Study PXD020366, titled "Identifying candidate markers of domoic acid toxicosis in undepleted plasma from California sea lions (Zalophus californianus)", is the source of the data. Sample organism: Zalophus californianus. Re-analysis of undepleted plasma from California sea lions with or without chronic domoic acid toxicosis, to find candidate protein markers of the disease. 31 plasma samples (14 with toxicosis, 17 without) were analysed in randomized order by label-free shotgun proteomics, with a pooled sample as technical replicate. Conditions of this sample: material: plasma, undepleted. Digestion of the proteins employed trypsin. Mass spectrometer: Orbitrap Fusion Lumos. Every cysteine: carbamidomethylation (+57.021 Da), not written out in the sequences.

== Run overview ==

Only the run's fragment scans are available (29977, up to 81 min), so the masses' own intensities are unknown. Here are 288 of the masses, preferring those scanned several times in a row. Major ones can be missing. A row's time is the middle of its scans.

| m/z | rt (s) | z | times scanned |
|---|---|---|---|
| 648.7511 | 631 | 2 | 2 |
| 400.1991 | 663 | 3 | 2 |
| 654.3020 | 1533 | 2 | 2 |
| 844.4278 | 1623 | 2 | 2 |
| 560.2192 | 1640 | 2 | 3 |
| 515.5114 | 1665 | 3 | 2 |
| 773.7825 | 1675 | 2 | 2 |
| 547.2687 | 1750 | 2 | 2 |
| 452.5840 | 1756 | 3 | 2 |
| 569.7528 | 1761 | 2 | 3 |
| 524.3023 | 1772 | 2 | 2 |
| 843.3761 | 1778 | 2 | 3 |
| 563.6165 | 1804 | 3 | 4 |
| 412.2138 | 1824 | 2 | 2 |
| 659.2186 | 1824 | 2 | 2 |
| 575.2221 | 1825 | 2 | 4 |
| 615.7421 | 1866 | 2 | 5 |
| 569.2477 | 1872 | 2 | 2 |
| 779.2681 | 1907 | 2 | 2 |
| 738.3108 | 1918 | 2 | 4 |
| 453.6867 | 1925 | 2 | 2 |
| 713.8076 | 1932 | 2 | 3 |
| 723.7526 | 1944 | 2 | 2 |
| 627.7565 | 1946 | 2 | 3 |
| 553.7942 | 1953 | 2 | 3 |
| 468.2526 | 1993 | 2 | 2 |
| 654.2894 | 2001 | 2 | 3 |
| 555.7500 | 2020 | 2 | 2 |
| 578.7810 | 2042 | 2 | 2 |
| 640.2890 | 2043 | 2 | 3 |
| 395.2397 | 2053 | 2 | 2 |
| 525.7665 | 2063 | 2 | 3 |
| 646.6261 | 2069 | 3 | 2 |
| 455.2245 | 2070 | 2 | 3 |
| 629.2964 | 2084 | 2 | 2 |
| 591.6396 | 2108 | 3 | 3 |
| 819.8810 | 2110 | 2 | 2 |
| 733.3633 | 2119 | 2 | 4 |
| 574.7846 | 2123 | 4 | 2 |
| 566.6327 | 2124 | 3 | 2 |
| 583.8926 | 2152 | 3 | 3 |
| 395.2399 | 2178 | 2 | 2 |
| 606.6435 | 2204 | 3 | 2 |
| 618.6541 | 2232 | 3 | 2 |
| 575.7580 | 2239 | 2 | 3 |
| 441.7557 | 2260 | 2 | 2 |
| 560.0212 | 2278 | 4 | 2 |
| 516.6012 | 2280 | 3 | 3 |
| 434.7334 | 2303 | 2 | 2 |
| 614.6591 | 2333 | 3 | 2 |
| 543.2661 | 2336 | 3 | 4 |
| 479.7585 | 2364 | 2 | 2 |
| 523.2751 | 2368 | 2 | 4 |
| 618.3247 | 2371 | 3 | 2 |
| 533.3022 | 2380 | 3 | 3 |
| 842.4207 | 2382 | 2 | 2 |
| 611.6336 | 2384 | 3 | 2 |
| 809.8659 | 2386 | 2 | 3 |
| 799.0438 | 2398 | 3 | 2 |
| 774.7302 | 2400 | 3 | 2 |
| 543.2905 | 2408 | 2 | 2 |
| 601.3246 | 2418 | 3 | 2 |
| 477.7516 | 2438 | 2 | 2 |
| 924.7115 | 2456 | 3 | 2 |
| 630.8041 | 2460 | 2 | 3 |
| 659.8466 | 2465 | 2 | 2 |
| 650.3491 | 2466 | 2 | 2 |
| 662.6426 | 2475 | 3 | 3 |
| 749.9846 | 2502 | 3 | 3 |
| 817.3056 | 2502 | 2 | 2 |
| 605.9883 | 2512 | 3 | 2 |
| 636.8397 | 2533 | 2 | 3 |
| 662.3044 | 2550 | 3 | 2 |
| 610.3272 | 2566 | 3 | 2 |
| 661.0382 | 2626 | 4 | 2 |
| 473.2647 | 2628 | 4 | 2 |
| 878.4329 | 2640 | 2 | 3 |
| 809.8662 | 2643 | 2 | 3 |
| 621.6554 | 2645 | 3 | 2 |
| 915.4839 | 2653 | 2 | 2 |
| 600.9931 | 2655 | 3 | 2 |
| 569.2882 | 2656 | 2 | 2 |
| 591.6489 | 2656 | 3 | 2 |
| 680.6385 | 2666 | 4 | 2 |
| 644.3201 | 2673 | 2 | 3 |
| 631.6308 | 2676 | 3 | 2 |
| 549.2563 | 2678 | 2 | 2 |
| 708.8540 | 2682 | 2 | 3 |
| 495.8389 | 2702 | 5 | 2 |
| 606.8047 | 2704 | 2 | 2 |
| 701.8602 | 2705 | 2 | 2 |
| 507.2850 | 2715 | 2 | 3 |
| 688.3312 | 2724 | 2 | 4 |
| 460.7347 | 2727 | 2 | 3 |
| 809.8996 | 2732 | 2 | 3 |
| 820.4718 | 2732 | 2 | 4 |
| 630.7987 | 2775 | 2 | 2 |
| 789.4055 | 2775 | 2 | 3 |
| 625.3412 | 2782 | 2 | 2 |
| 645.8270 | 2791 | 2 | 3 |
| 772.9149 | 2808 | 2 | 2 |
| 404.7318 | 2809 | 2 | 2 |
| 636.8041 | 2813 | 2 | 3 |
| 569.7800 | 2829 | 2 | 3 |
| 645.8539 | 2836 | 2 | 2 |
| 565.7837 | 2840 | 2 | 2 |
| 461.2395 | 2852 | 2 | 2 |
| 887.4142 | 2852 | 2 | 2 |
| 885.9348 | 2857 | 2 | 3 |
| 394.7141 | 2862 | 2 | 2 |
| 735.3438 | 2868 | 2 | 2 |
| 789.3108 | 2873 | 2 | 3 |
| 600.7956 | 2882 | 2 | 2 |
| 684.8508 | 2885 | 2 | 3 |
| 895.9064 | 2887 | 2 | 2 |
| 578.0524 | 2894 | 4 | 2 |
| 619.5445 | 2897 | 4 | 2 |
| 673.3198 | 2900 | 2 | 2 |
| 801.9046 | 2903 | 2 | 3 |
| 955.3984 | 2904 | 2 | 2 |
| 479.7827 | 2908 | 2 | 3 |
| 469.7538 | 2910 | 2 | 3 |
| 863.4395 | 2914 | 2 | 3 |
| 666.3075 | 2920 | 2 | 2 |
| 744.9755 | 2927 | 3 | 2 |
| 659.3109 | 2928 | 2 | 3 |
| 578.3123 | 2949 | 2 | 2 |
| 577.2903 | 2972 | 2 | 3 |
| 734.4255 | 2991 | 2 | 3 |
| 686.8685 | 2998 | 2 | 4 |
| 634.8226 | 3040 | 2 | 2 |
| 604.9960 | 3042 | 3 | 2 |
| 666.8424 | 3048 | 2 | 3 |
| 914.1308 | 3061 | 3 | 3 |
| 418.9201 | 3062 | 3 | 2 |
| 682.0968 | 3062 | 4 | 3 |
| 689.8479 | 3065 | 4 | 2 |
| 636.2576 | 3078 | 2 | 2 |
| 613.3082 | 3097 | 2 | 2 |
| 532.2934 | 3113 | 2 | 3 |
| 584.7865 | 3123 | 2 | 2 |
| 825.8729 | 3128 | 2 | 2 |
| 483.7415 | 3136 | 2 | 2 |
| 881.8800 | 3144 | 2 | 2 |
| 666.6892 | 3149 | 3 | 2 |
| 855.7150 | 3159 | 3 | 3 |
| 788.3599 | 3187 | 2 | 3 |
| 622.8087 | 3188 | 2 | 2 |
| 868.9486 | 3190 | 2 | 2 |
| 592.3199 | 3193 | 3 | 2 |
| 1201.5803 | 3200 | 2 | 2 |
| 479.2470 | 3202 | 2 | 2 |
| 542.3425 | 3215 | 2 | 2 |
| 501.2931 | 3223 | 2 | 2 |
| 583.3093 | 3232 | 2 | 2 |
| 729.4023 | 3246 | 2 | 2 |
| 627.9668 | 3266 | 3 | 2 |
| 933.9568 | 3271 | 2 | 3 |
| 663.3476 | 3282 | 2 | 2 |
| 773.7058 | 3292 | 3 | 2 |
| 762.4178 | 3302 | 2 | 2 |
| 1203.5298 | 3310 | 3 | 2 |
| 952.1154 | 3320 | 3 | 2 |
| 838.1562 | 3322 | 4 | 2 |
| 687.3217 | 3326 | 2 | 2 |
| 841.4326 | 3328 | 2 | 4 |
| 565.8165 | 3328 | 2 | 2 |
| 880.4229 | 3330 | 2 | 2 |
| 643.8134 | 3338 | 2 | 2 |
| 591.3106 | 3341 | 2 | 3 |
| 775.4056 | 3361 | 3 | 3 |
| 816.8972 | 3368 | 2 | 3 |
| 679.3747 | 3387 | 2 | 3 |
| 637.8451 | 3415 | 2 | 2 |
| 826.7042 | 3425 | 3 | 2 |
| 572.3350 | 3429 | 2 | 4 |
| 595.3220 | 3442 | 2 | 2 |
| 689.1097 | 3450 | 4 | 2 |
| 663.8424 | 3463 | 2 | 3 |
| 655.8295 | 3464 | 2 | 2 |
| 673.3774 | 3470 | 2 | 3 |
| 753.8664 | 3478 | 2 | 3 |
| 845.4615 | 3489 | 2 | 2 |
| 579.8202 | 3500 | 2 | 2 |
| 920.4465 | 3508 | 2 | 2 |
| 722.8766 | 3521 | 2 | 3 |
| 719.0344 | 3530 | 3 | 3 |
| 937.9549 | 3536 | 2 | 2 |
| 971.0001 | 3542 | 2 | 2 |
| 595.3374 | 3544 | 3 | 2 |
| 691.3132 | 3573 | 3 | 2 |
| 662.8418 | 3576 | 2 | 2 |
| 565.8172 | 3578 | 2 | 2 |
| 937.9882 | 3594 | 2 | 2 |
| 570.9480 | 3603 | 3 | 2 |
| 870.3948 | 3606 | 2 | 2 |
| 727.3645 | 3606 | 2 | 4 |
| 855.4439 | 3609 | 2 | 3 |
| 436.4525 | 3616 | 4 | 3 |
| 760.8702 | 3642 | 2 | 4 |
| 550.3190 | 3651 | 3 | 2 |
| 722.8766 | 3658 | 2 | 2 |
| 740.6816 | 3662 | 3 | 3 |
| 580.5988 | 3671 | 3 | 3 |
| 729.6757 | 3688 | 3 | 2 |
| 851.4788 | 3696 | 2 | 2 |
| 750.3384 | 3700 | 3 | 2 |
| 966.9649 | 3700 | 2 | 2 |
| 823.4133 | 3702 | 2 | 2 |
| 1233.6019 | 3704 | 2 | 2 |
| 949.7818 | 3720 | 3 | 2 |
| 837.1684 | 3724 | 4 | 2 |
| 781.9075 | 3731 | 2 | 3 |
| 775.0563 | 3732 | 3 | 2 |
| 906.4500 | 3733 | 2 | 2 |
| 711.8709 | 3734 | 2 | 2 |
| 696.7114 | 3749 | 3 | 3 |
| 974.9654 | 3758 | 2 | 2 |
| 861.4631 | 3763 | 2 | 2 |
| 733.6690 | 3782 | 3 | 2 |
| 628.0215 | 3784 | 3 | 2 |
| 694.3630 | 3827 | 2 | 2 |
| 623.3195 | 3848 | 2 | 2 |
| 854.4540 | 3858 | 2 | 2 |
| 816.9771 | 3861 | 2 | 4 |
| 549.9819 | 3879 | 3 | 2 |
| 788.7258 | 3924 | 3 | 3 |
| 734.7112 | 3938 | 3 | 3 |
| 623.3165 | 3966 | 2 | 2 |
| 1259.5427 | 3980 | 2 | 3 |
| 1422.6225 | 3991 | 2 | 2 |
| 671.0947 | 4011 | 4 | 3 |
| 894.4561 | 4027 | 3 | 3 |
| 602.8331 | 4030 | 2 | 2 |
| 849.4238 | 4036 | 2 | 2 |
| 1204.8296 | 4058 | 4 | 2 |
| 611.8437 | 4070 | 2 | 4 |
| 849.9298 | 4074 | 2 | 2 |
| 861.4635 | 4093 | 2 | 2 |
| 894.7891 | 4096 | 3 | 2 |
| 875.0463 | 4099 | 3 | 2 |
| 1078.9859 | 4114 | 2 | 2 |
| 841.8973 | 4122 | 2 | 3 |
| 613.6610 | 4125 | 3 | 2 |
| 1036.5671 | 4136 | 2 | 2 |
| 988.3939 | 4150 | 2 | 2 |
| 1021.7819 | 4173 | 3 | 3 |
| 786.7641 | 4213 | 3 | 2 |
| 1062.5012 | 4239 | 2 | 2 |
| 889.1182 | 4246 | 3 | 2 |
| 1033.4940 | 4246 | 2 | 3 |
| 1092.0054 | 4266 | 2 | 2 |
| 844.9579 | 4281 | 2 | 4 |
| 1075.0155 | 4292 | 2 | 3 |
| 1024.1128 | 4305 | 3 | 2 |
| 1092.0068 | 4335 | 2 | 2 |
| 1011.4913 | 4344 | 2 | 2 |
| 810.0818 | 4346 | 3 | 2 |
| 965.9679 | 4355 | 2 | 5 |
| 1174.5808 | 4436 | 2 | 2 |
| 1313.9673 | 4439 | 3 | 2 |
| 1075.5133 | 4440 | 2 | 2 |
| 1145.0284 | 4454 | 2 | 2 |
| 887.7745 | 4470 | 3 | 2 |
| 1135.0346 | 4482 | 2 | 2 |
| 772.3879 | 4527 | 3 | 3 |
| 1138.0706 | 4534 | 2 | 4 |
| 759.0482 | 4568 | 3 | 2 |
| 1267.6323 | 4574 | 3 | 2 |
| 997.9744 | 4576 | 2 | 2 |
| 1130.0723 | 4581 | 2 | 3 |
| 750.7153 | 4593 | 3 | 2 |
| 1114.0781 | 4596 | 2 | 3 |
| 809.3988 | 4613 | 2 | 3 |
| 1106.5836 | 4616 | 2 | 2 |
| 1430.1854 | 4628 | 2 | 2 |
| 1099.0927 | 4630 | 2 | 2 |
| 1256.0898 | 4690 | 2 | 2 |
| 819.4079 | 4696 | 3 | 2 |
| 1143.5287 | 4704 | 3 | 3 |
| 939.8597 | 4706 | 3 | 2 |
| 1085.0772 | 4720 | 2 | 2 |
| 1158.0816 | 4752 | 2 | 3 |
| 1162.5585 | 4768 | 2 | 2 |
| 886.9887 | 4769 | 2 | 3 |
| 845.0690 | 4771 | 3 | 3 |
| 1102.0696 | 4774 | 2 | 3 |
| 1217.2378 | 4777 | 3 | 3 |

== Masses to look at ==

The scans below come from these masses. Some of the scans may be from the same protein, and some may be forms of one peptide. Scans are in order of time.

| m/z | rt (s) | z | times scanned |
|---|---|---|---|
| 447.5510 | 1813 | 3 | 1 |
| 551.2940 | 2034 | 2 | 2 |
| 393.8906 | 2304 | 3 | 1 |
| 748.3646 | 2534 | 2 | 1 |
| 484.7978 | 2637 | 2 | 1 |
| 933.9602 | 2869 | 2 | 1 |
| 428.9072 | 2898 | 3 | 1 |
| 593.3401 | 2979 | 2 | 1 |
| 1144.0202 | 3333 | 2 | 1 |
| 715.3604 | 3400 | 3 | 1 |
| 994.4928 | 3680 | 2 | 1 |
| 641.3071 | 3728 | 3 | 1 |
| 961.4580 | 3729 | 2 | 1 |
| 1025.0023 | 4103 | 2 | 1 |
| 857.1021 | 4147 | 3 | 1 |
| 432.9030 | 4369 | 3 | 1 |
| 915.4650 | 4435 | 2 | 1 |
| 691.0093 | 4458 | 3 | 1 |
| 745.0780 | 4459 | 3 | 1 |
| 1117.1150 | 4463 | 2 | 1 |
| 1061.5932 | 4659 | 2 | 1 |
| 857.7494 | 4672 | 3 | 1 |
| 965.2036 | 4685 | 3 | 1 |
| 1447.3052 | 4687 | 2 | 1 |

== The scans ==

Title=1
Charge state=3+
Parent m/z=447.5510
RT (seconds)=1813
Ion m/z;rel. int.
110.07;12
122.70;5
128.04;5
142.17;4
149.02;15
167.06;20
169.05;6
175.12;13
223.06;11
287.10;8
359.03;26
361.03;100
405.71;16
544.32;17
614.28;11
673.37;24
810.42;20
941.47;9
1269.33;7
Putative IDs:
#1 IGDNMHELQQR, probability 99%
Ion assignments:
110.07  H immonium
175.12  y1
287.10  internal GDN
405.71  y6 2+
544.32  y4
614.28  y10 2+
673.37  y5
810.42  y6
941.47  y7

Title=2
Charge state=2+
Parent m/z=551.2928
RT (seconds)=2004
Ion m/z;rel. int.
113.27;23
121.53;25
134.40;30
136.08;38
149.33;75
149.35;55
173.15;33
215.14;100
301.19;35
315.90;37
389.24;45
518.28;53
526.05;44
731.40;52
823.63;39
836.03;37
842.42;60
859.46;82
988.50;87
Putative IDs:
#1 IEQNVEELK, probability 99%
Ion assignments:
215.14  a2
389.24  y3
518.28  y4
731.40  y6
842.42  y7-NH3
859.46  y7
988.50  y8

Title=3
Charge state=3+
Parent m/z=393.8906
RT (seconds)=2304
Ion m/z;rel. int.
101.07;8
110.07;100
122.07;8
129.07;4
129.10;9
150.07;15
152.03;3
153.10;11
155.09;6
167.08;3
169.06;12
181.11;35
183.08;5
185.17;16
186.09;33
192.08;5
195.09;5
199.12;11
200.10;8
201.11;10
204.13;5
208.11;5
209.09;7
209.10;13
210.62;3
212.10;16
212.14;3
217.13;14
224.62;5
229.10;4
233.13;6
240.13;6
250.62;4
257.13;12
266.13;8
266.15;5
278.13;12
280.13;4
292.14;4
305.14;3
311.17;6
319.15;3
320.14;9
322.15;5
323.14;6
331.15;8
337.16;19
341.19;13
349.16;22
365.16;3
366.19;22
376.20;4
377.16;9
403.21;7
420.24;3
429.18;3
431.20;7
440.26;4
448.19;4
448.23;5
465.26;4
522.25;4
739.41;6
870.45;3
Putative IDs:
#1 LVPMAEVVHGK, probability 98%
Ion assignments:
110.07  H immonium
129.10  y1-H2O
185.17  a2
204.13  y2
341.19  y3
429.18  internal PMAE
440.26  y4
739.41  y7
870.45  y8

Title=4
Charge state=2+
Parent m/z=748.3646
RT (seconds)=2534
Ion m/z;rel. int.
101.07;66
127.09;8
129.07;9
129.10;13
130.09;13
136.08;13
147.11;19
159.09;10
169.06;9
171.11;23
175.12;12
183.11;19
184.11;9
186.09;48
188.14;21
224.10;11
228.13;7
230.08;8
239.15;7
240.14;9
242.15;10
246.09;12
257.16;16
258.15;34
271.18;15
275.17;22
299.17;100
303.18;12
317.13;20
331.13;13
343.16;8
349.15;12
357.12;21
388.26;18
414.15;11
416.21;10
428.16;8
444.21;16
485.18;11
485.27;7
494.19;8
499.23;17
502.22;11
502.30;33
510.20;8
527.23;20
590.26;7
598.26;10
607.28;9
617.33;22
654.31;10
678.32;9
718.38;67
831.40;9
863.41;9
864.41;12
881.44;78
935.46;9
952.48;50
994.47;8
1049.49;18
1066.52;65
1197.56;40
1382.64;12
Putative IDs:
#1 IGQMNAYTDNLQK, probability 99%
Ion assignments:
101.07  Q immonium
129.10  y1-H2O
130.09  y1-NH3
136.08  Y immonium
147.11  y1
171.11  b2
186.09  internal GQ
228.13  internal NL
230.08  internal DN
242.15  internal LQ
246.09  internal MN
257.16  y2-H2O
258.15  y2-NH3
271.18  a3
275.17  y2
299.17  b3
317.13  internal GQM
331.13  internal TDN
343.16  internal DNL
349.15  internal NAY
388.26  y3
444.21  internal TDNL
485.27  y4-NH3
494.19  internal YTDN
502.30  y4
527.23  b5-NH3
598.26  b6-NH3
617.33  y5
654.31  y11-H2O 2+
718.38  y6
864.41  y7-NH3
881.44  y7
935.46  y8-NH3
952.48  y8
1049.49  y9-NH3
1066.52  y9
1197.56  y10
1382.64  y12

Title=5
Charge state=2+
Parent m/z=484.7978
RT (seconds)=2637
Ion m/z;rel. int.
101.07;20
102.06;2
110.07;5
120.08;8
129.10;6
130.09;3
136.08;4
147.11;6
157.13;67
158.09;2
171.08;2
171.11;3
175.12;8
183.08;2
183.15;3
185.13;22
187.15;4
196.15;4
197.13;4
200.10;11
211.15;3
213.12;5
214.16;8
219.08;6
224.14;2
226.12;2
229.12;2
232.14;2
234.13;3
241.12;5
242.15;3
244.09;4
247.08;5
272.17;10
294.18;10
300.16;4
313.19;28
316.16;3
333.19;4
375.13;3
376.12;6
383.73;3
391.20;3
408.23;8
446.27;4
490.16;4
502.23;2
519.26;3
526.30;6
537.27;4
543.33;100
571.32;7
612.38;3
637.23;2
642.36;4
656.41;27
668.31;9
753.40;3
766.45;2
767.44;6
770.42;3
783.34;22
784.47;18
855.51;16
Putative IDs:
#1 IAQLPLTGR, probability 99%
Ion assignments:
101.07  Q immonium
157.13  a2
158.09  y1-NH3
175.12  y1
183.15  internal LP-CO
185.13  b2
200.10  internal AQ
211.15  internal LP
214.16  internal QL-CO
232.14  y2
242.15  internal QL
272.17  y5 2+
313.19  b3
316.16  y3-NH3
333.19  y3
383.73  y7-H2O 2+
446.27  y4
526.30  y5-NH3
543.33  y5
656.41  y6
766.45  y7-H2O
767.44  y7-NH3
784.47  y7
855.51  y8
Probable co-eluting peptide: ALDMENFK, charge 2, m/z 484.23; its peaks: y1 147.11, y2 294.18, b3 300.16, y3 408.23, y4 537.27, y5 668.31, y6 783.34

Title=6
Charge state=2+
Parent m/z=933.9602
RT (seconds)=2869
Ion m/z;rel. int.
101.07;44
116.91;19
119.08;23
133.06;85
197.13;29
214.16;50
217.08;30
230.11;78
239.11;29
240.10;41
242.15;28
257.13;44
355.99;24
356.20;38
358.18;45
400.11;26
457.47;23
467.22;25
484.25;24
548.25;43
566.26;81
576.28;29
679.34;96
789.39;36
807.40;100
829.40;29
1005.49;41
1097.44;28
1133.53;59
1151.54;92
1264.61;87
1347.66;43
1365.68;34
Putative IDs:
#1 EAVEHLQQSELTQQLN, probability 90%
Ion assignments:
101.07  Q immonium
133.06  y1
214.16  internal LQ-CO
217.08  internal SE
230.11  internal TQ
242.15  internal LQ
257.13  internal QQ
356.20  y3-H2O
358.18  internal TQQ
548.25  b5-H2O
566.26  b5
576.28  b10 2+
679.34  b6
789.39  b7-H2O
807.40  b7
1005.49  b9-NH3
1133.53  b10-H2O
1151.54  b10
1264.61  b11
1347.66  b12-H2O
1365.68  b12

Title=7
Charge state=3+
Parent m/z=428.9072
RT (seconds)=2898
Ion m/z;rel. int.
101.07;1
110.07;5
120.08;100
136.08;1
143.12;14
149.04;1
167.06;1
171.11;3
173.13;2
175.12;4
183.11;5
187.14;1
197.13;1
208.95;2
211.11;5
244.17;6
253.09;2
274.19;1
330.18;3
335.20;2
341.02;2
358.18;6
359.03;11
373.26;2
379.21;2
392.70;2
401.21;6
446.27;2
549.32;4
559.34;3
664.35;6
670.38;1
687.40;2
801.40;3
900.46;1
Putative IDs:
#1 GILTVHDAVGFR, probability 95%
Ion assignments:
110.07  H immonium
120.08  F immonium
143.12  a2
171.11  b2
175.12  y1
253.09  internal HD
379.21  y3
401.21  y7 2+
549.32  y5
664.35  y6
801.40  y7
900.46  y8

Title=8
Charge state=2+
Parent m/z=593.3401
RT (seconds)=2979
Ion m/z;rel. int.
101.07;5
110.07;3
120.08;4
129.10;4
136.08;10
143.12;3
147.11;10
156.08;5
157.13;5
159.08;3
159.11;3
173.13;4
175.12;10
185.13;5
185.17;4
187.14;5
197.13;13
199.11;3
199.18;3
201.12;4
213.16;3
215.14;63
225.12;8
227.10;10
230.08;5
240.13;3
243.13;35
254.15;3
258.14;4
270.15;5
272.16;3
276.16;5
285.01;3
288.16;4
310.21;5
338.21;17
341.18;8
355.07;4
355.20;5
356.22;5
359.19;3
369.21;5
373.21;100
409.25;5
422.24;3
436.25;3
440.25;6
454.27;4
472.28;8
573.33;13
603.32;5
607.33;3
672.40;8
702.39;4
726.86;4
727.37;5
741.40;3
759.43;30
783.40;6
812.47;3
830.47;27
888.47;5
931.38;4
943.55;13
Putative IDs:
#1 ELLASVTVPEK, probability 99%
Ion assignments:
129.10  y1-H2O
147.11  y1
157.13  internal LA-CO
159.08  internal AS
173.13  internal VT-CO
185.13  internal LA
197.13  internal VP
199.11  internal PE-CO
201.12  internal VT
215.14  a2
225.12  b2-H2O
227.10  internal PE
243.13  b2
254.15  internal LAS-H2O
258.14  y2-H2O
270.15  internal SVT-H2O
272.16  internal LAS
276.16  y2
288.16  internal SVT
338.21  b3-H2O
355.20  y3-H2O
356.22  b3
359.19  internal ASVT
373.21  y3
409.25  b4-H2O
454.27  y4-H2O
472.28  y4
573.33  y5
672.40  y6
759.43  y7
830.47  y8
943.55  y9

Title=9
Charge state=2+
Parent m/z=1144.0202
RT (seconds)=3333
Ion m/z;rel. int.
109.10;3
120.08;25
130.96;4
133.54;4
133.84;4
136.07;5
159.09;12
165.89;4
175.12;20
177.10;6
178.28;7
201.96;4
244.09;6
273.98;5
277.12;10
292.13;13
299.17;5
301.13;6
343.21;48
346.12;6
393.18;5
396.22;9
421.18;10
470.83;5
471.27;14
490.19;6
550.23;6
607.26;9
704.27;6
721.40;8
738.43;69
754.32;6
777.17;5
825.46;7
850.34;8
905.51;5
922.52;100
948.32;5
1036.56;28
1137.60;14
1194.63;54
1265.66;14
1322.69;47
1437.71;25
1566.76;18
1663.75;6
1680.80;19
Putative IDs:
#1 SGFEWNEDGAGTNPSPGLQPAR, probability 99%
Ion assignments:
120.08  F immonium
159.09  W immonium
175.12  y1
244.09  internal NE
277.12  internal FE
292.13  b3
299.17  internal GLQ
301.13  internal WN
343.21  y3
396.22  internal PGLQ
471.27  y4
607.26  b5
704.27  b6-NH3
721.40  y7-NH3
738.43  y7
825.46  y8
850.34  b7
922.52  y9
1036.56  y10
1137.60  y11
1194.63  y12
1265.66  y13
1322.69  y14
1437.71  y15
1566.76  y16
1680.80  y17

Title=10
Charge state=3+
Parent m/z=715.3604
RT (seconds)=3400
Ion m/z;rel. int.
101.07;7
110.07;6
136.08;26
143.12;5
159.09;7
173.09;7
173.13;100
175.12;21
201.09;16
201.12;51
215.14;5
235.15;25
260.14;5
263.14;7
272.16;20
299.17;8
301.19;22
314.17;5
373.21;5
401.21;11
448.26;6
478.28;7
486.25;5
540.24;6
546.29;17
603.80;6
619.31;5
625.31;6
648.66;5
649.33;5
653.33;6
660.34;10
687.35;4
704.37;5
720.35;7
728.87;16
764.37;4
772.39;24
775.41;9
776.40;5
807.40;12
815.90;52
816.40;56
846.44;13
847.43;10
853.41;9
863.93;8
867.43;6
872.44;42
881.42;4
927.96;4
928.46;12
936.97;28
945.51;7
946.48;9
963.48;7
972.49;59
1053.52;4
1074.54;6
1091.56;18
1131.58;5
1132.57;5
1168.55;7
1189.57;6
Putative IDs:
#1 SLAELSSHLDQQVEEFRR, probability 99%
Ion assignments:
101.07  Q immonium
110.07  H immonium
173.09  internal AE-CO
173.13  a2
175.12  y1
201.09  internal AE
201.12  b2
272.16  b3
314.17  internal LAE
373.21  a4
401.21  b4
546.29  y8 2+
603.80  y9 2+
648.66  y16 3+
660.34  y10 2+
720.35  y11-NH3 2+
728.87  y11 2+
772.39  y12 2+
807.40  b8-H2O
815.90  y13 2+
816.40  y13 2+ M+1
863.93  y14-NH3 2+
872.44  y14 2+
927.96  y15-H2O 2+
936.97  y15 2+
946.48  y7-NH3
963.48  y16-H2O 2+
972.49  y16 2+
1053.52  b10
1074.54  y8-NH3
1091.56  y8
1189.57  y9-NH3

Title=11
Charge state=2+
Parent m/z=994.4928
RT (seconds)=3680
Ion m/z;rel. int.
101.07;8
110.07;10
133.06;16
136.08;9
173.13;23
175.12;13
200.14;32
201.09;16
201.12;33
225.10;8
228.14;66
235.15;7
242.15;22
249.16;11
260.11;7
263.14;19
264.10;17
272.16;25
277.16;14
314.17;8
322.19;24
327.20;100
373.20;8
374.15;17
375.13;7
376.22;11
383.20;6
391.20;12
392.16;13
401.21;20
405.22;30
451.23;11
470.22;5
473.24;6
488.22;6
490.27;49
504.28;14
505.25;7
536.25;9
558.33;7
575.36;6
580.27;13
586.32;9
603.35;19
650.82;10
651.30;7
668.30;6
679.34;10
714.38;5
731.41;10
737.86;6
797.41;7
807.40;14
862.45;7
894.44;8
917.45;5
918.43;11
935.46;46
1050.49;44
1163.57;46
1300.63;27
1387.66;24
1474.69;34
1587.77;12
Against scan 10, this peptide measures about 156.09 Da lighter. The peaks in common include scan 10's b2, b3, b4 and y1. Shifted by that mass, divided by the ion's charge: that scan's y8 to 935.46 (y7 here), y11 2+ to 650.82 (y10 2+ here), y13 2+ to 737.86 (y12 2+ here), y16 2+ to 894.44 (y15 2+ here).
Putative IDs:
#1 SLAELSSHLDQQVEEFR, probability 99%
Ion assignments:
101.07  Q immonium
110.07  H immonium
173.13  a2
175.12  y1
200.14  internal QV-CO
201.09  internal AE
201.12  b2
225.10  internal SH
228.14  internal QV
272.16  b3
314.17  internal LAE
322.19  y2
383.20  b4-H2O
401.21  b4
451.23  y3
580.27  y4
650.82  y10 2+
679.34  y5
737.86  y12 2+
807.40  y6
894.44  y15 2+
917.45  y7-H2O
918.43  y7-NH3
935.46  y7
1050.49  y8
1163.57  y9
1300.63  y10
1387.66  y11
1474.69  y12
1587.77  y13

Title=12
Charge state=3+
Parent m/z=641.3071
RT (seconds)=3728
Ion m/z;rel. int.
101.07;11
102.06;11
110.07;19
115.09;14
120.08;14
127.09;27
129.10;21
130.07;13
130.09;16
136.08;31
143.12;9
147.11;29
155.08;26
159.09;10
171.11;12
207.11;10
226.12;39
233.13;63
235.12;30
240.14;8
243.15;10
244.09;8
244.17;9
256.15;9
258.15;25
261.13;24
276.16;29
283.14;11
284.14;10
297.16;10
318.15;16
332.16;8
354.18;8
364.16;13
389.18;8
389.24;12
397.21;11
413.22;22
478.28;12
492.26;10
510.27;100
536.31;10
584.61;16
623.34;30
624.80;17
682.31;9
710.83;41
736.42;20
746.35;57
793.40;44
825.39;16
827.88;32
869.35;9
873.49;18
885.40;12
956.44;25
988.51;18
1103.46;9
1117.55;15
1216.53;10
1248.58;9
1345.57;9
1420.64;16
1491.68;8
Putative IDs:
#1 LGPYAGDMEDHLSFLEK, probability 99%
Ion assignments:
102.06  E immonium
110.07  H immonium
120.08  F immonium
127.09  internal GP-CO
129.10  y1-H2O
130.07  y2-NH3 2+
130.09  y1-NH3
136.08  Y immonium
143.12  a2
147.11  y1
155.08  internal GP
171.11  b2
233.13  internal PY-CO
244.09  internal AGD
258.15  y2-H2O
261.13  internal PY
276.16  y2
318.15  internal GPY
332.16  internal PYA
389.18  internal GPYA
389.24  y3
413.22  b4-H2O
536.31  y4
584.61  y15 3+
623.34  y5
624.80  y10 2+
682.31  y11 2+
710.83  y12 2+
736.42  y6
746.35  y13 2+
827.88  y14 2+
873.49  y7
988.51  y8
1117.55  y9
1420.64  y12
1491.68  y13

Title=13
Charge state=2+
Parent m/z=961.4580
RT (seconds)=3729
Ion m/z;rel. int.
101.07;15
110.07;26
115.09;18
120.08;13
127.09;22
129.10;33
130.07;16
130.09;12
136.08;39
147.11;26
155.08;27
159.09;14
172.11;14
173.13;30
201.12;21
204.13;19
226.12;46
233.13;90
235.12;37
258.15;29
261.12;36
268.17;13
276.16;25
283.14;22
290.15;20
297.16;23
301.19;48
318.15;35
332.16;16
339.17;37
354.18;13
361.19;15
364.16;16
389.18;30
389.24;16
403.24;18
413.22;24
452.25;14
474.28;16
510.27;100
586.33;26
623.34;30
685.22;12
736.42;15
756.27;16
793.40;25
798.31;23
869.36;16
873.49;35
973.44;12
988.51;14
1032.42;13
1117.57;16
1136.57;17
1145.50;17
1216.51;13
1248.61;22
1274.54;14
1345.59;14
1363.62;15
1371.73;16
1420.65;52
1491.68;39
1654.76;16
Same neutral mass as scan 12, at another charge and at about the same time. The peaks in common include scan 12's y2, y3, y5, y6, y7, y8, y12 and y13.
Putative IDs:
#1 LGPYAGDMEDHLSFLEK, probability 99%
Ion assignments:
110.07  H immonium
120.08  F immonium
129.10  y1-H2O
130.09  y1-NH3
136.08  Y immonium
147.11  y1
258.15  y2-H2O
268.17  b3
276.16  y2
318.15  internal GPY
332.16  internal PYA
389.18  internal GPYA
389.24  y3
413.22  b4-H2O
623.34  y5
736.42  y6
873.49  y7
988.51  y8
1248.61  y10
1363.62  y11
1420.65  y12
1491.68  y13
1654.76  y14

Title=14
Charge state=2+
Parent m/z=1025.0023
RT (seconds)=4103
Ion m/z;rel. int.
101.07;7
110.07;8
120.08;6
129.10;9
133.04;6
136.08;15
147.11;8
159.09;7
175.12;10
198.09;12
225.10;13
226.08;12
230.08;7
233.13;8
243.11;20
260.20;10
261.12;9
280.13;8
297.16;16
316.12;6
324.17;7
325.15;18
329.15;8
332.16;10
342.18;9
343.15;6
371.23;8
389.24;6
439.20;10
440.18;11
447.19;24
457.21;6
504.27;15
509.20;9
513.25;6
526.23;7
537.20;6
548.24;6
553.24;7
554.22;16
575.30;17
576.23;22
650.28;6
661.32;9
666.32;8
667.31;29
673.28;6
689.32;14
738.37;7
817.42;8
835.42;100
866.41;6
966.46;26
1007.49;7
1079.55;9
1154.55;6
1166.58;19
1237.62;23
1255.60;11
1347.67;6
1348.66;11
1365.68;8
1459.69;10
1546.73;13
Putative IDs:
#1 QNVDNLQASLMPYADELK, probability 99%
Ion assignments:
101.07  a1
129.10  y1-H2O
136.08  Y immonium
147.11  y1
225.10  b2-H2O
226.08  b2-NH3
230.08  internal DN
233.13  internal PY-CO
243.11  b2
260.20  y2
261.12  internal PY
316.12  internal ADE
324.17  b3-H2O
325.15  b3-NH3
329.15  internal NVD
332.16  internal PYA
342.18  b3
371.23  y3-H2O
389.24  y3
439.20  b4-H2O
440.18  b4-NH3
447.19  internal PYAD
457.21  b4
504.27  y4
553.24  b5-H2O
554.22  b5-NH3
575.30  y5
576.23  internal PYADE
666.32  b6-H2O
667.31  b6-NH3
689.32  internal PYADEL
738.37  y6
817.42  y7-H2O
835.42  y7
866.41  b8-NH3
966.46  y8
1079.55  y9
1166.58  y10
1237.62  y11
1347.67  y12-H2O
1348.66  y12-NH3
1365.68  y12

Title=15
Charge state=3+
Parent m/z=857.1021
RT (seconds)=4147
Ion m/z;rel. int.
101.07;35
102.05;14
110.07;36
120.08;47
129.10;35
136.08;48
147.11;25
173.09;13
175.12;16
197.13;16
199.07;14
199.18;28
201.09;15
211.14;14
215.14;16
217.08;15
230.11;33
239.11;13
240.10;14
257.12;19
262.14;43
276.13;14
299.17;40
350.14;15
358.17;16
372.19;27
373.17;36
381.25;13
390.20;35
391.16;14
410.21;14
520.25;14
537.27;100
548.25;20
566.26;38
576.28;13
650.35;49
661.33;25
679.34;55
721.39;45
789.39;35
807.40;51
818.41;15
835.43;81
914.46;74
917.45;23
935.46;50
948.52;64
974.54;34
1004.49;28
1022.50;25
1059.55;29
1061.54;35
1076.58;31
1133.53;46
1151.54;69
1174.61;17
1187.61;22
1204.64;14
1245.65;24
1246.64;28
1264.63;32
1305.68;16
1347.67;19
Relative to scan 6, the neutral mass is about 702.38 Da heavier. The peaks in common include that scan's b5, b6, b7, b10 and b11. Moved by the same mass: that scan's y1 to 835.43 (y7 here).
Putative IDs:
#1 EAVEHLQQSELTQQLNALFQDK, probability 99%
Ion assignments:
101.07  Q immonium
102.05  a1
110.07  H immonium
120.08  F immonium
129.10  y1-H2O
147.11  y1
173.09  a2
197.13  internal LT-H2O
199.07  internal SE-H2O
201.09  b2
215.14  internal LT
217.08  internal SE
230.11  internal TQ
257.12  internal QQ
262.14  y2
276.13  internal FQ
299.17  internal LNA
358.17  internal TQQ
372.19  y3-H2O
373.17  y3-NH3
390.20  y3
391.16  internal FQD
537.27  y4
548.25  b5-H2O
566.26  b5
650.35  y5
661.33  b6-H2O
679.34  b6
721.39  y6
789.39  b7-H2O
807.40  b7
818.41  y7-NH3
835.43  y7
917.45  b8-H2O
935.46  b8
948.52  y8
1004.49  b9-H2O
1022.50  b9
1059.55  y9-NH3
1076.58  y9
1133.53  b10-H2O
1151.54  b10
1187.61  y10-NH3
1204.64  y10
1264.63  b11
1305.68  y11
1347.67  b12-H2O

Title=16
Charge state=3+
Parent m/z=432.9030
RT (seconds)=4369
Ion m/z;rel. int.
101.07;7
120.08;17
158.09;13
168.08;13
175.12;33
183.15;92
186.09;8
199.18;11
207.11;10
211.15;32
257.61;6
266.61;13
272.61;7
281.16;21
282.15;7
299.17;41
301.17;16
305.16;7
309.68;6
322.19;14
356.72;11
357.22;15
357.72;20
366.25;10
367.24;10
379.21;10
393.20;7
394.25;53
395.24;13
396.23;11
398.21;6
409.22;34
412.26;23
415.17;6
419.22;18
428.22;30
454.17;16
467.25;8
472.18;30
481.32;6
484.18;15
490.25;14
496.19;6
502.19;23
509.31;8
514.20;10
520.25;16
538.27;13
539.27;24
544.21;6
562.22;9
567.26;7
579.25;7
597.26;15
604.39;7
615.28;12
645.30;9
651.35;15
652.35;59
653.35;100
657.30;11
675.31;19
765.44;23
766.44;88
Putative IDs: not identified

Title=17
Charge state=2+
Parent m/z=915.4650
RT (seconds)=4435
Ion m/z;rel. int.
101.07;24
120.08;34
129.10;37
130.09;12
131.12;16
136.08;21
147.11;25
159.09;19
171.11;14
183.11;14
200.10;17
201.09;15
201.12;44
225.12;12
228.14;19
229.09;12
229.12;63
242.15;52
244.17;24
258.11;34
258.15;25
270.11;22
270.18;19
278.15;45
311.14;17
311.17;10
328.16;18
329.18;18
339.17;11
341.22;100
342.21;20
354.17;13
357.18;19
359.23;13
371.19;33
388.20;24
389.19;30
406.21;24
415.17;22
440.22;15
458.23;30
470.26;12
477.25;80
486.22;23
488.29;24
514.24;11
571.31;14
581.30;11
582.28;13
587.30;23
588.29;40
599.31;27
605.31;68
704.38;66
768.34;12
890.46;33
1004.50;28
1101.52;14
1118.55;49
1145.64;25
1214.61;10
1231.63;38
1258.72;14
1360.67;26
Putative IDs:
#1 LDLQELNNWVQAQMK, probability 99%
Ion assignments:
101.07  Q immonium
129.10  y1-H2O
130.09  y1-NH3
147.11  y1
159.09  W immonium
200.10  internal QA
201.12  a2
228.14  internal LN
229.09  internal NN
229.12  b2
242.15  internal LQ
258.11  internal QE
278.15  y2
328.16  internal QAQ
342.21  b3
357.18  internal DLQ
371.19  internal LQE
388.20  y3-H2O
389.19  y3-NH3
406.21  y3
415.17  internal NNW
470.26  b4
477.25  y4
486.22  internal DLQE
514.24  internal NNWV
571.31  a5
581.30  b5-H2O
582.28  b5-NH3
588.29  y5-NH3
599.31  b5
605.31  y5
704.38  y6
890.46  y7
1004.50  y8
1101.52  y9-NH3
1118.55  y9
1214.61  y10-NH3
1231.63  y10
1360.67  y11

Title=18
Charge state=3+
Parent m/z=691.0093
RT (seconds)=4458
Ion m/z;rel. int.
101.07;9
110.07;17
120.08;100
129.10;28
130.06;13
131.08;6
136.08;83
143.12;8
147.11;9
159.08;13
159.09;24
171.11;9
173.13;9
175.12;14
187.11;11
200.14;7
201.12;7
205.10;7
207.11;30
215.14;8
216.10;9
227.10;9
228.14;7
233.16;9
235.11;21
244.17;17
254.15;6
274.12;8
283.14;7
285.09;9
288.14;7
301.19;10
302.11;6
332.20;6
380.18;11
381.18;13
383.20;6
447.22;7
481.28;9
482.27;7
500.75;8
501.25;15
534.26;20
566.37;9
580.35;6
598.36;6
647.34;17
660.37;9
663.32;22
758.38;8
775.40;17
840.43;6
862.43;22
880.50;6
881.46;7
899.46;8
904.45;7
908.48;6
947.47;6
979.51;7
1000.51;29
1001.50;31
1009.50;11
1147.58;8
Putative IDs:
#1 QVATVVWDYFSQLSDNAK, probability 99%
Ion assignments:
101.07  a1
120.08  F immonium
129.10  y1-H2O
136.08  Y immonium
143.12  internal VA-CO
147.11  y1
159.09  W immonium
171.11  internal VA
200.14  a2
201.12  y2-NH3
207.11  internal FS-CO
216.10  internal SQ
228.14  b2
235.11  internal FS
274.12  internal WD-CO
302.11  internal WD
332.20  y3
383.20  b4-NH3
447.22  y4
481.28  b5-H2O
482.27  b5-NH3
534.26  y5
580.35  b6-H2O
598.36  b6
647.34  y6
758.38  y7-NH3
775.40  y7
862.43  y8
881.46  b8-H2O
899.46  b8
1009.50  y9

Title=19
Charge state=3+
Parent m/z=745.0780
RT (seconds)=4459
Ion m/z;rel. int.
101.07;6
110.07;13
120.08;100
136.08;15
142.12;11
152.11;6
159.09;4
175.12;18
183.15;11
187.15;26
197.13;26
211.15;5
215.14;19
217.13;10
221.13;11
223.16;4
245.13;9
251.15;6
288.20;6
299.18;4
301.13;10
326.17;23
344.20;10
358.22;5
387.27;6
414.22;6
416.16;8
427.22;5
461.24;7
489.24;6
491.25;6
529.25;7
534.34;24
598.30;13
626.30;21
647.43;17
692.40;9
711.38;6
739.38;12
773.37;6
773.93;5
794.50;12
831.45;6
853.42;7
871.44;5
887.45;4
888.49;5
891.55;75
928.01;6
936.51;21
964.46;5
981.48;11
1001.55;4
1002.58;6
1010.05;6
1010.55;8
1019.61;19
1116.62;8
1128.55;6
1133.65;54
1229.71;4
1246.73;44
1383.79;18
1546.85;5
Putative IDs:
#1 LTFPLDYHLNQPFIFVLR, probability 99%
Ion assignments:
101.07  Q immonium
110.07  H immonium
120.08  F immonium
136.08  Y immonium
175.12  y1
183.15  internal PL-CO
187.15  a2
197.13  b2-H2O
211.15  internal PL
215.14  b2
217.13  internal FP-CO
223.16  internal HL-CO
245.13  internal FP
251.15  internal HL
288.20  y2
301.13  internal YH
326.17  internal PLD
344.20  b3-H2O
358.22  internal FPL
387.27  y3
414.22  internal YHL
416.16  internal DYH
489.24  internal PLDY
529.25  internal LDYH
534.34  y4
626.30  internal PLDYH
647.43  y5
692.40  y11 2+
739.38  internal PLDYHL
773.93  y12 2+
794.50  y6
831.45  y13 2+
891.55  y7
928.01  y15-NH3 2+
936.51  y15 2+
1002.58  y8-NH3
1010.05  y16 2+
1010.55  y16 2+ M+1
1019.61  y8
1116.62  y9-NH3
1133.65  y9
1229.71  y10-NH3
1246.73  y10
1383.79  y11
1546.85  y12

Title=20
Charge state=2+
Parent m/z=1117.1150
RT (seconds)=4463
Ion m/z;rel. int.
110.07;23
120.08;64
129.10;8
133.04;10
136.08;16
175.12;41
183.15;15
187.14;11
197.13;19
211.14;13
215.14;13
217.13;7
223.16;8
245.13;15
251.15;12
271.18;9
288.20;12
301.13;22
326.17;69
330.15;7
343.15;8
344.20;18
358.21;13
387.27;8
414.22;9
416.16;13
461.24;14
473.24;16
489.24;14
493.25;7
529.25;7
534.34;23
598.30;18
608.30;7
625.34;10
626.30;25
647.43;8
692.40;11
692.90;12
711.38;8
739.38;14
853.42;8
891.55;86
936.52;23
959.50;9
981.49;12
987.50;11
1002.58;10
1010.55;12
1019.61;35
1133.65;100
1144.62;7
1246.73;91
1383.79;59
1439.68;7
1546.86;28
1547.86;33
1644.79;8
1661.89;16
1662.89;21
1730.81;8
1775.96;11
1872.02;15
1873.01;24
Same neutral mass as scan 19, at another charge and at about the same time. Recurring here: that scan's y7, y8, y9, y10, y11, y11 2+, y12 and y15 2+.
Putative IDs:
#1 LTFPLDYHLNQPFIFVLR, probability 99%
Ion assignments:
110.07  H immonium
120.08  F immonium
136.08  Y immonium
175.12  y1
183.15  internal PL-CO
187.14  a2
197.13  b2-H2O
211.14  internal PL
215.14  b2
217.13  internal FP-CO
223.16  internal HL-CO
245.13  internal FP
251.15  internal HL
271.18  y2-NH3
288.20  y2
301.13  internal YH
326.17  internal PLD
344.20  b3-H2O
358.21  internal FPL
387.27  y3
414.22  internal YHL
416.16  internal DYH
473.24  internal FPLD
489.24  internal PLDY
493.25  internal HLNQ
534.34  y4
626.30  internal PLDYH
647.43  y5
692.40  y11 2+
692.90  y11 2+ M+1
739.38  internal PLDYHL
891.55  y7
936.52  y15 2+
959.50  a8
987.50  b8
1002.58  y8-NH3
1019.61  y8
1133.65  y9
1246.73  y10
1383.79  y11
1546.86  y12
1547.86  y12 M+1
1661.89  y13
1662.89  y13 M+1
1872.02  y15

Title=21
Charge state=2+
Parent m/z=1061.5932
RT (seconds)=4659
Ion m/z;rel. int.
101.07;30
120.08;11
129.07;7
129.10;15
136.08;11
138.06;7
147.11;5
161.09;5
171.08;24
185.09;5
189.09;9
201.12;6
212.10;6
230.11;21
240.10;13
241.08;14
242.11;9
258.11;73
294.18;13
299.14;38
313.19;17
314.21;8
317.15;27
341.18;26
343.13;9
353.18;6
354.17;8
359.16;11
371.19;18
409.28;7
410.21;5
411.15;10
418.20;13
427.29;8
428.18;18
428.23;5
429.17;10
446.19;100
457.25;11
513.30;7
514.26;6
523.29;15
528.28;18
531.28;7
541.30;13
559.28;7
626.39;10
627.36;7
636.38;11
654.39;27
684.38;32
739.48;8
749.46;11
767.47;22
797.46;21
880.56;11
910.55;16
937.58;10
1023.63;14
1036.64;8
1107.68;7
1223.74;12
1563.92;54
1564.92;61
Putative IDs:
#1 STQEIPSGVSILLLGVAYFK, probability 99%
Ion assignments:
101.07  Q immonium
120.08  F immonium
129.10  y1-H2O
136.08  Y immonium
147.11  y1
161.09  a2
171.08  b2-H2O
185.09  internal PS
189.09  b2
201.12  internal SI
212.10  internal TQ-H2O
230.11  internal TQ
240.10  internal QE-H2O
242.11  internal PSG
258.11  internal QE
294.18  y2
299.14  b3-H2O
314.21  internal SIL
317.15  b3
341.18  internal PSGV
353.18  internal QEI-H2O
359.16  internal TQE
371.19  internal QEI
418.20  a4
427.29  internal SILL
428.18  b4-H2O
429.17  b4-NH3
446.19  b4
457.25  y3
528.28  y4
531.28  a5
559.28  b5
684.38  y6
797.46  y7
910.55  y8
1023.63  y9
1223.74  y11
1563.92  y15
1564.92  y15 M+1

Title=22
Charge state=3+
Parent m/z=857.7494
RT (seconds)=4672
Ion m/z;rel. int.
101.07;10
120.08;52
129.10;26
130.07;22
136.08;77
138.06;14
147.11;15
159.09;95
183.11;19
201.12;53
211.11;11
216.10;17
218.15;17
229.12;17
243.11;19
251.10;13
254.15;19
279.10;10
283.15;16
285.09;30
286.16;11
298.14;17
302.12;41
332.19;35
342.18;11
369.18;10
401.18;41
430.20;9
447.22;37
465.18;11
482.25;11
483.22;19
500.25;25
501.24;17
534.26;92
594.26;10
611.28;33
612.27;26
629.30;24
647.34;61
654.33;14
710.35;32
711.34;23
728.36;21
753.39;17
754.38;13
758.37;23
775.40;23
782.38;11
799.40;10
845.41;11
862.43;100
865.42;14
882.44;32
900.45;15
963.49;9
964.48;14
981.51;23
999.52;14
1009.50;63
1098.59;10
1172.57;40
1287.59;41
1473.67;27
Compared with scan 18, the neutral mass is about 500.22 Da heavier. Shared peaks include scan 18's y1, y3, y4, y5, y6, y7, y8 and y9. Moved by the same mass: scan 18's b2 to 728.36 (b7 here), b6 to 1098.59 (b11 here).
Putative IDs:
#1 EVSANQVATVVWDYFSQLSDNAK, probability 99%
Ion assignments:
101.07  Q immonium
120.08  F immonium
129.10  y1-H2O
136.08  Y immonium
147.11  y1
159.09  W immonium
201.12  a2
211.11  b2-H2O
216.10  internal SQ
218.15  y2
229.12  b2
243.11  internal NQ
251.10  internal DY-CO
279.10  internal DY
286.16  internal VW
298.14  b3-H2O
302.12  internal WD
332.19  y3
342.18  internal NQV
369.18  b4-H2O
401.18  internal VWD
430.20  y4-NH3
447.22  y4
483.22  b5-H2O
500.25  internal VVWD
501.24  b5
534.26  y5
611.28  b6-H2O
629.30  b6
647.34  y6
710.35  b7-H2O
711.34  b7-NH3
728.36  b7
758.37  y7-NH3
775.40  y7
799.40  b8
845.41  y8-NH3
862.43  y8
882.44  b9-H2O
900.45  b9
981.51  b10-H2O
999.52  b10
1009.50  y9
1098.59  b11
1172.57  y10
1287.59  y11
1473.67  y12

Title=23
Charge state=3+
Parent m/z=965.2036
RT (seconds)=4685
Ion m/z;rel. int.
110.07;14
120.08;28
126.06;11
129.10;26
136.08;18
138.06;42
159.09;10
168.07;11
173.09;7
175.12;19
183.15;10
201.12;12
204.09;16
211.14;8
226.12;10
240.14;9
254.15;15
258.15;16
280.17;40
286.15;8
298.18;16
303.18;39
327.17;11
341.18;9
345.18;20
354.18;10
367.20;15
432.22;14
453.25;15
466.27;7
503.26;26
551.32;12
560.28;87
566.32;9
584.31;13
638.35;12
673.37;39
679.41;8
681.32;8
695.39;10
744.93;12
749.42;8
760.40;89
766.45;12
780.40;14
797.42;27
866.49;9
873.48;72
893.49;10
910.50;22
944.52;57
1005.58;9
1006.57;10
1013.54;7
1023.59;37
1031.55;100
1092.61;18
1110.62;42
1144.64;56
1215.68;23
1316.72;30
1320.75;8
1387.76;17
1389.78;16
Putative IDs:
#1 SGLSPAANVLLSPLSVATALSALSLGAEQR, probability 99%
Ion assignments:
173.09  internal AT
175.12  y1
183.15  internal PL-CO
201.12  internal LS
211.14  internal PL
240.14  b3-H2O
258.15  b3
280.17  internal LSP-H2O
286.15  y2-NH3
298.18  internal LSP
303.18  y2
327.17  b4-H2O
345.18  b4
354.18  internal PAAN
432.22  y3
453.25  internal PAANV
503.26  y4
560.28  y5
584.31  b7
673.37  y6
681.32  b8-NH3
760.40  y7
780.40  b9-NH3
797.42  b9
873.48  y8
893.49  b10-NH3
910.50  b10
944.52  y9
1005.58  b11-H2O
1006.57  b11-NH3
1013.54  y10-H2O
1023.59  b11
1031.55  y10
1092.61  b12-H2O
1110.62  b12
1144.64  y11
1215.68  y12
1316.72  y13
1320.75  b14
1387.76  y14
1389.78  b15-H2O

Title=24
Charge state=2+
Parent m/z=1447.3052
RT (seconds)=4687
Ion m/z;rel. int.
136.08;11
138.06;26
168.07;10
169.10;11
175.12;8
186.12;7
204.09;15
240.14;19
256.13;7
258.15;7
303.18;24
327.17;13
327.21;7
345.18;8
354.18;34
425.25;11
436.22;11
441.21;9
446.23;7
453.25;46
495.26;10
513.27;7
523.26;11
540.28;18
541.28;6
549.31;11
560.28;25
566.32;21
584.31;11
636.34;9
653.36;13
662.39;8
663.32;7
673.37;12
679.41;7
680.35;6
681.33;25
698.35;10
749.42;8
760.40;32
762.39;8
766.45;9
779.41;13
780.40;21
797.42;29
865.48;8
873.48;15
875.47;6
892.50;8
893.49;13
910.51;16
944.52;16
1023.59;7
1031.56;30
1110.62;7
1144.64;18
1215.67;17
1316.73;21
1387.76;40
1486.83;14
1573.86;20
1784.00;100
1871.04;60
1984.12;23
Same neutral mass as scan 23, in a different charge state and at about the same time. Recurring here: scan 23's y7, y8, y9, y10, y11, y12, y13 and y14.
Putative IDs:
#1 SGLSPAANVLLSPLSVATALSALSLGAEQR, probability 99%
Ion assignments:
169.10  internal PA
175.12  y1
240.14  b3-H2O
256.13  internal SPA
258.15  b3
303.18  y2
327.17  b4-H2O
327.21  internal NVL
345.18  b4
354.18  internal PAAN
453.25  internal PAANV
495.26  b6-H2O
513.27  b6
560.28  y5
584.31  b7
673.37  y6
681.33  b8-NH3
698.35  b8
760.40  y7
779.41  b9-H2O
780.40  b9-NH3
797.42  b9
873.48  y8
893.49  b10-NH3
910.51  b10
944.52  y9
1023.59  b11
1031.56  y10
1110.62  b12
1144.64  y11
1215.67  y12
1316.73  y13
1387.76  y14
1486.83  y15
1573.86  y16
1784.00  y18
1871.04  y19
1984.12  y20

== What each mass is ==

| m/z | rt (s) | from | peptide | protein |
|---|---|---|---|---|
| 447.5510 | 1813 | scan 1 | IGDNMHELQQR | APOA4 |
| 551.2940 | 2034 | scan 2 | IEQNVEELK | APOA4 |
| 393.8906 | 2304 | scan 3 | LVPMAEVVHGK | APOA4 |
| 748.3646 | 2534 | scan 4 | IGQMNAYTDNLQK | APOA4 |
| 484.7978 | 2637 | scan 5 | IAQLPLTGR | SERPINF1 |
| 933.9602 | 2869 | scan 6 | EAVEHLQQSELTQQLN | APOA4 |
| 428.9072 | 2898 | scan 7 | GILTVHDAVGFR | LAMP2 |
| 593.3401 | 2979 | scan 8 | ELLASVTVPEK | SERPINF1 |
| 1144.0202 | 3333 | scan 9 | SGFEWNEDGAGTNPSPGLQPAR | SERPINF1 |
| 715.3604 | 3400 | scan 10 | SLAELSSHLDQQVEEFRR | APOA4 |
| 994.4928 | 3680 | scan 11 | SLAELSSHLDQQVEEFR | APOA4 |
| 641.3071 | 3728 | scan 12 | LGPYAGDMEDHLSFLEK | APOA4 |
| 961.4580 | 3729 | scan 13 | LGPYAGDMEDHLSFLEK | APOA4 |
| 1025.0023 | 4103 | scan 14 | QNVDNLQASLMPYADELK | APOA4 |
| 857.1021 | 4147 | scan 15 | EAVEHLQQSELTQQLNALFQDK | APOA4 |
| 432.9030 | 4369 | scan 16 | unknown | - |
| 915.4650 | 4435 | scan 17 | LDLQELNNWVQAQMK | SERPINF1 |
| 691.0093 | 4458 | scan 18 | QVATVVWDYFSQLSDNAK | APOA4 |
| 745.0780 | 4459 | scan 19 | LTFPLDYHLNQPFIFVLR | SERPINF1 |
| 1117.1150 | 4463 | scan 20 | LTFPLDYHLNQPFIFVLR | SERPINF1 |
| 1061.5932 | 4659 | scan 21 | STQEIPSGVSILLLGVAYFK | SERPINF1 |
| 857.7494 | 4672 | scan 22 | EVSANQVATVVWDYFSQLSDNAK | APOA4 |
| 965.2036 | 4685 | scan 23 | SGLSPAANVLLSPLSVATALSALSLGAEQR | SERPINF1 |
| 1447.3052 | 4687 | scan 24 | SGLSPAANVLLSPLSVATALSALSLGAEQR | SERPINF1 |

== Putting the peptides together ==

- Scans 1, 2, 3, 4, 6, 10, 11, 12, 13, 14, 15, 18 and 22: 12 peptides of Apolipoprotein A-IV (APOA4, A0A6J2C0Z8). These scans cover residues 21-78, 124-134, 170-187, 190-198, 267-277, 288-305 and 329-345 of its 382 residues.
- Scans 5, 8, 9, 17, 19, 20, 21, 23 and 24: 7 peptides of Pigment epithelium-derived factor (SERPINF1, A0A6J2FNH8). These scans cover residues 70-99, 124-134, 175-189, 195-214, 263-271 and 360-399 of its 418 residues.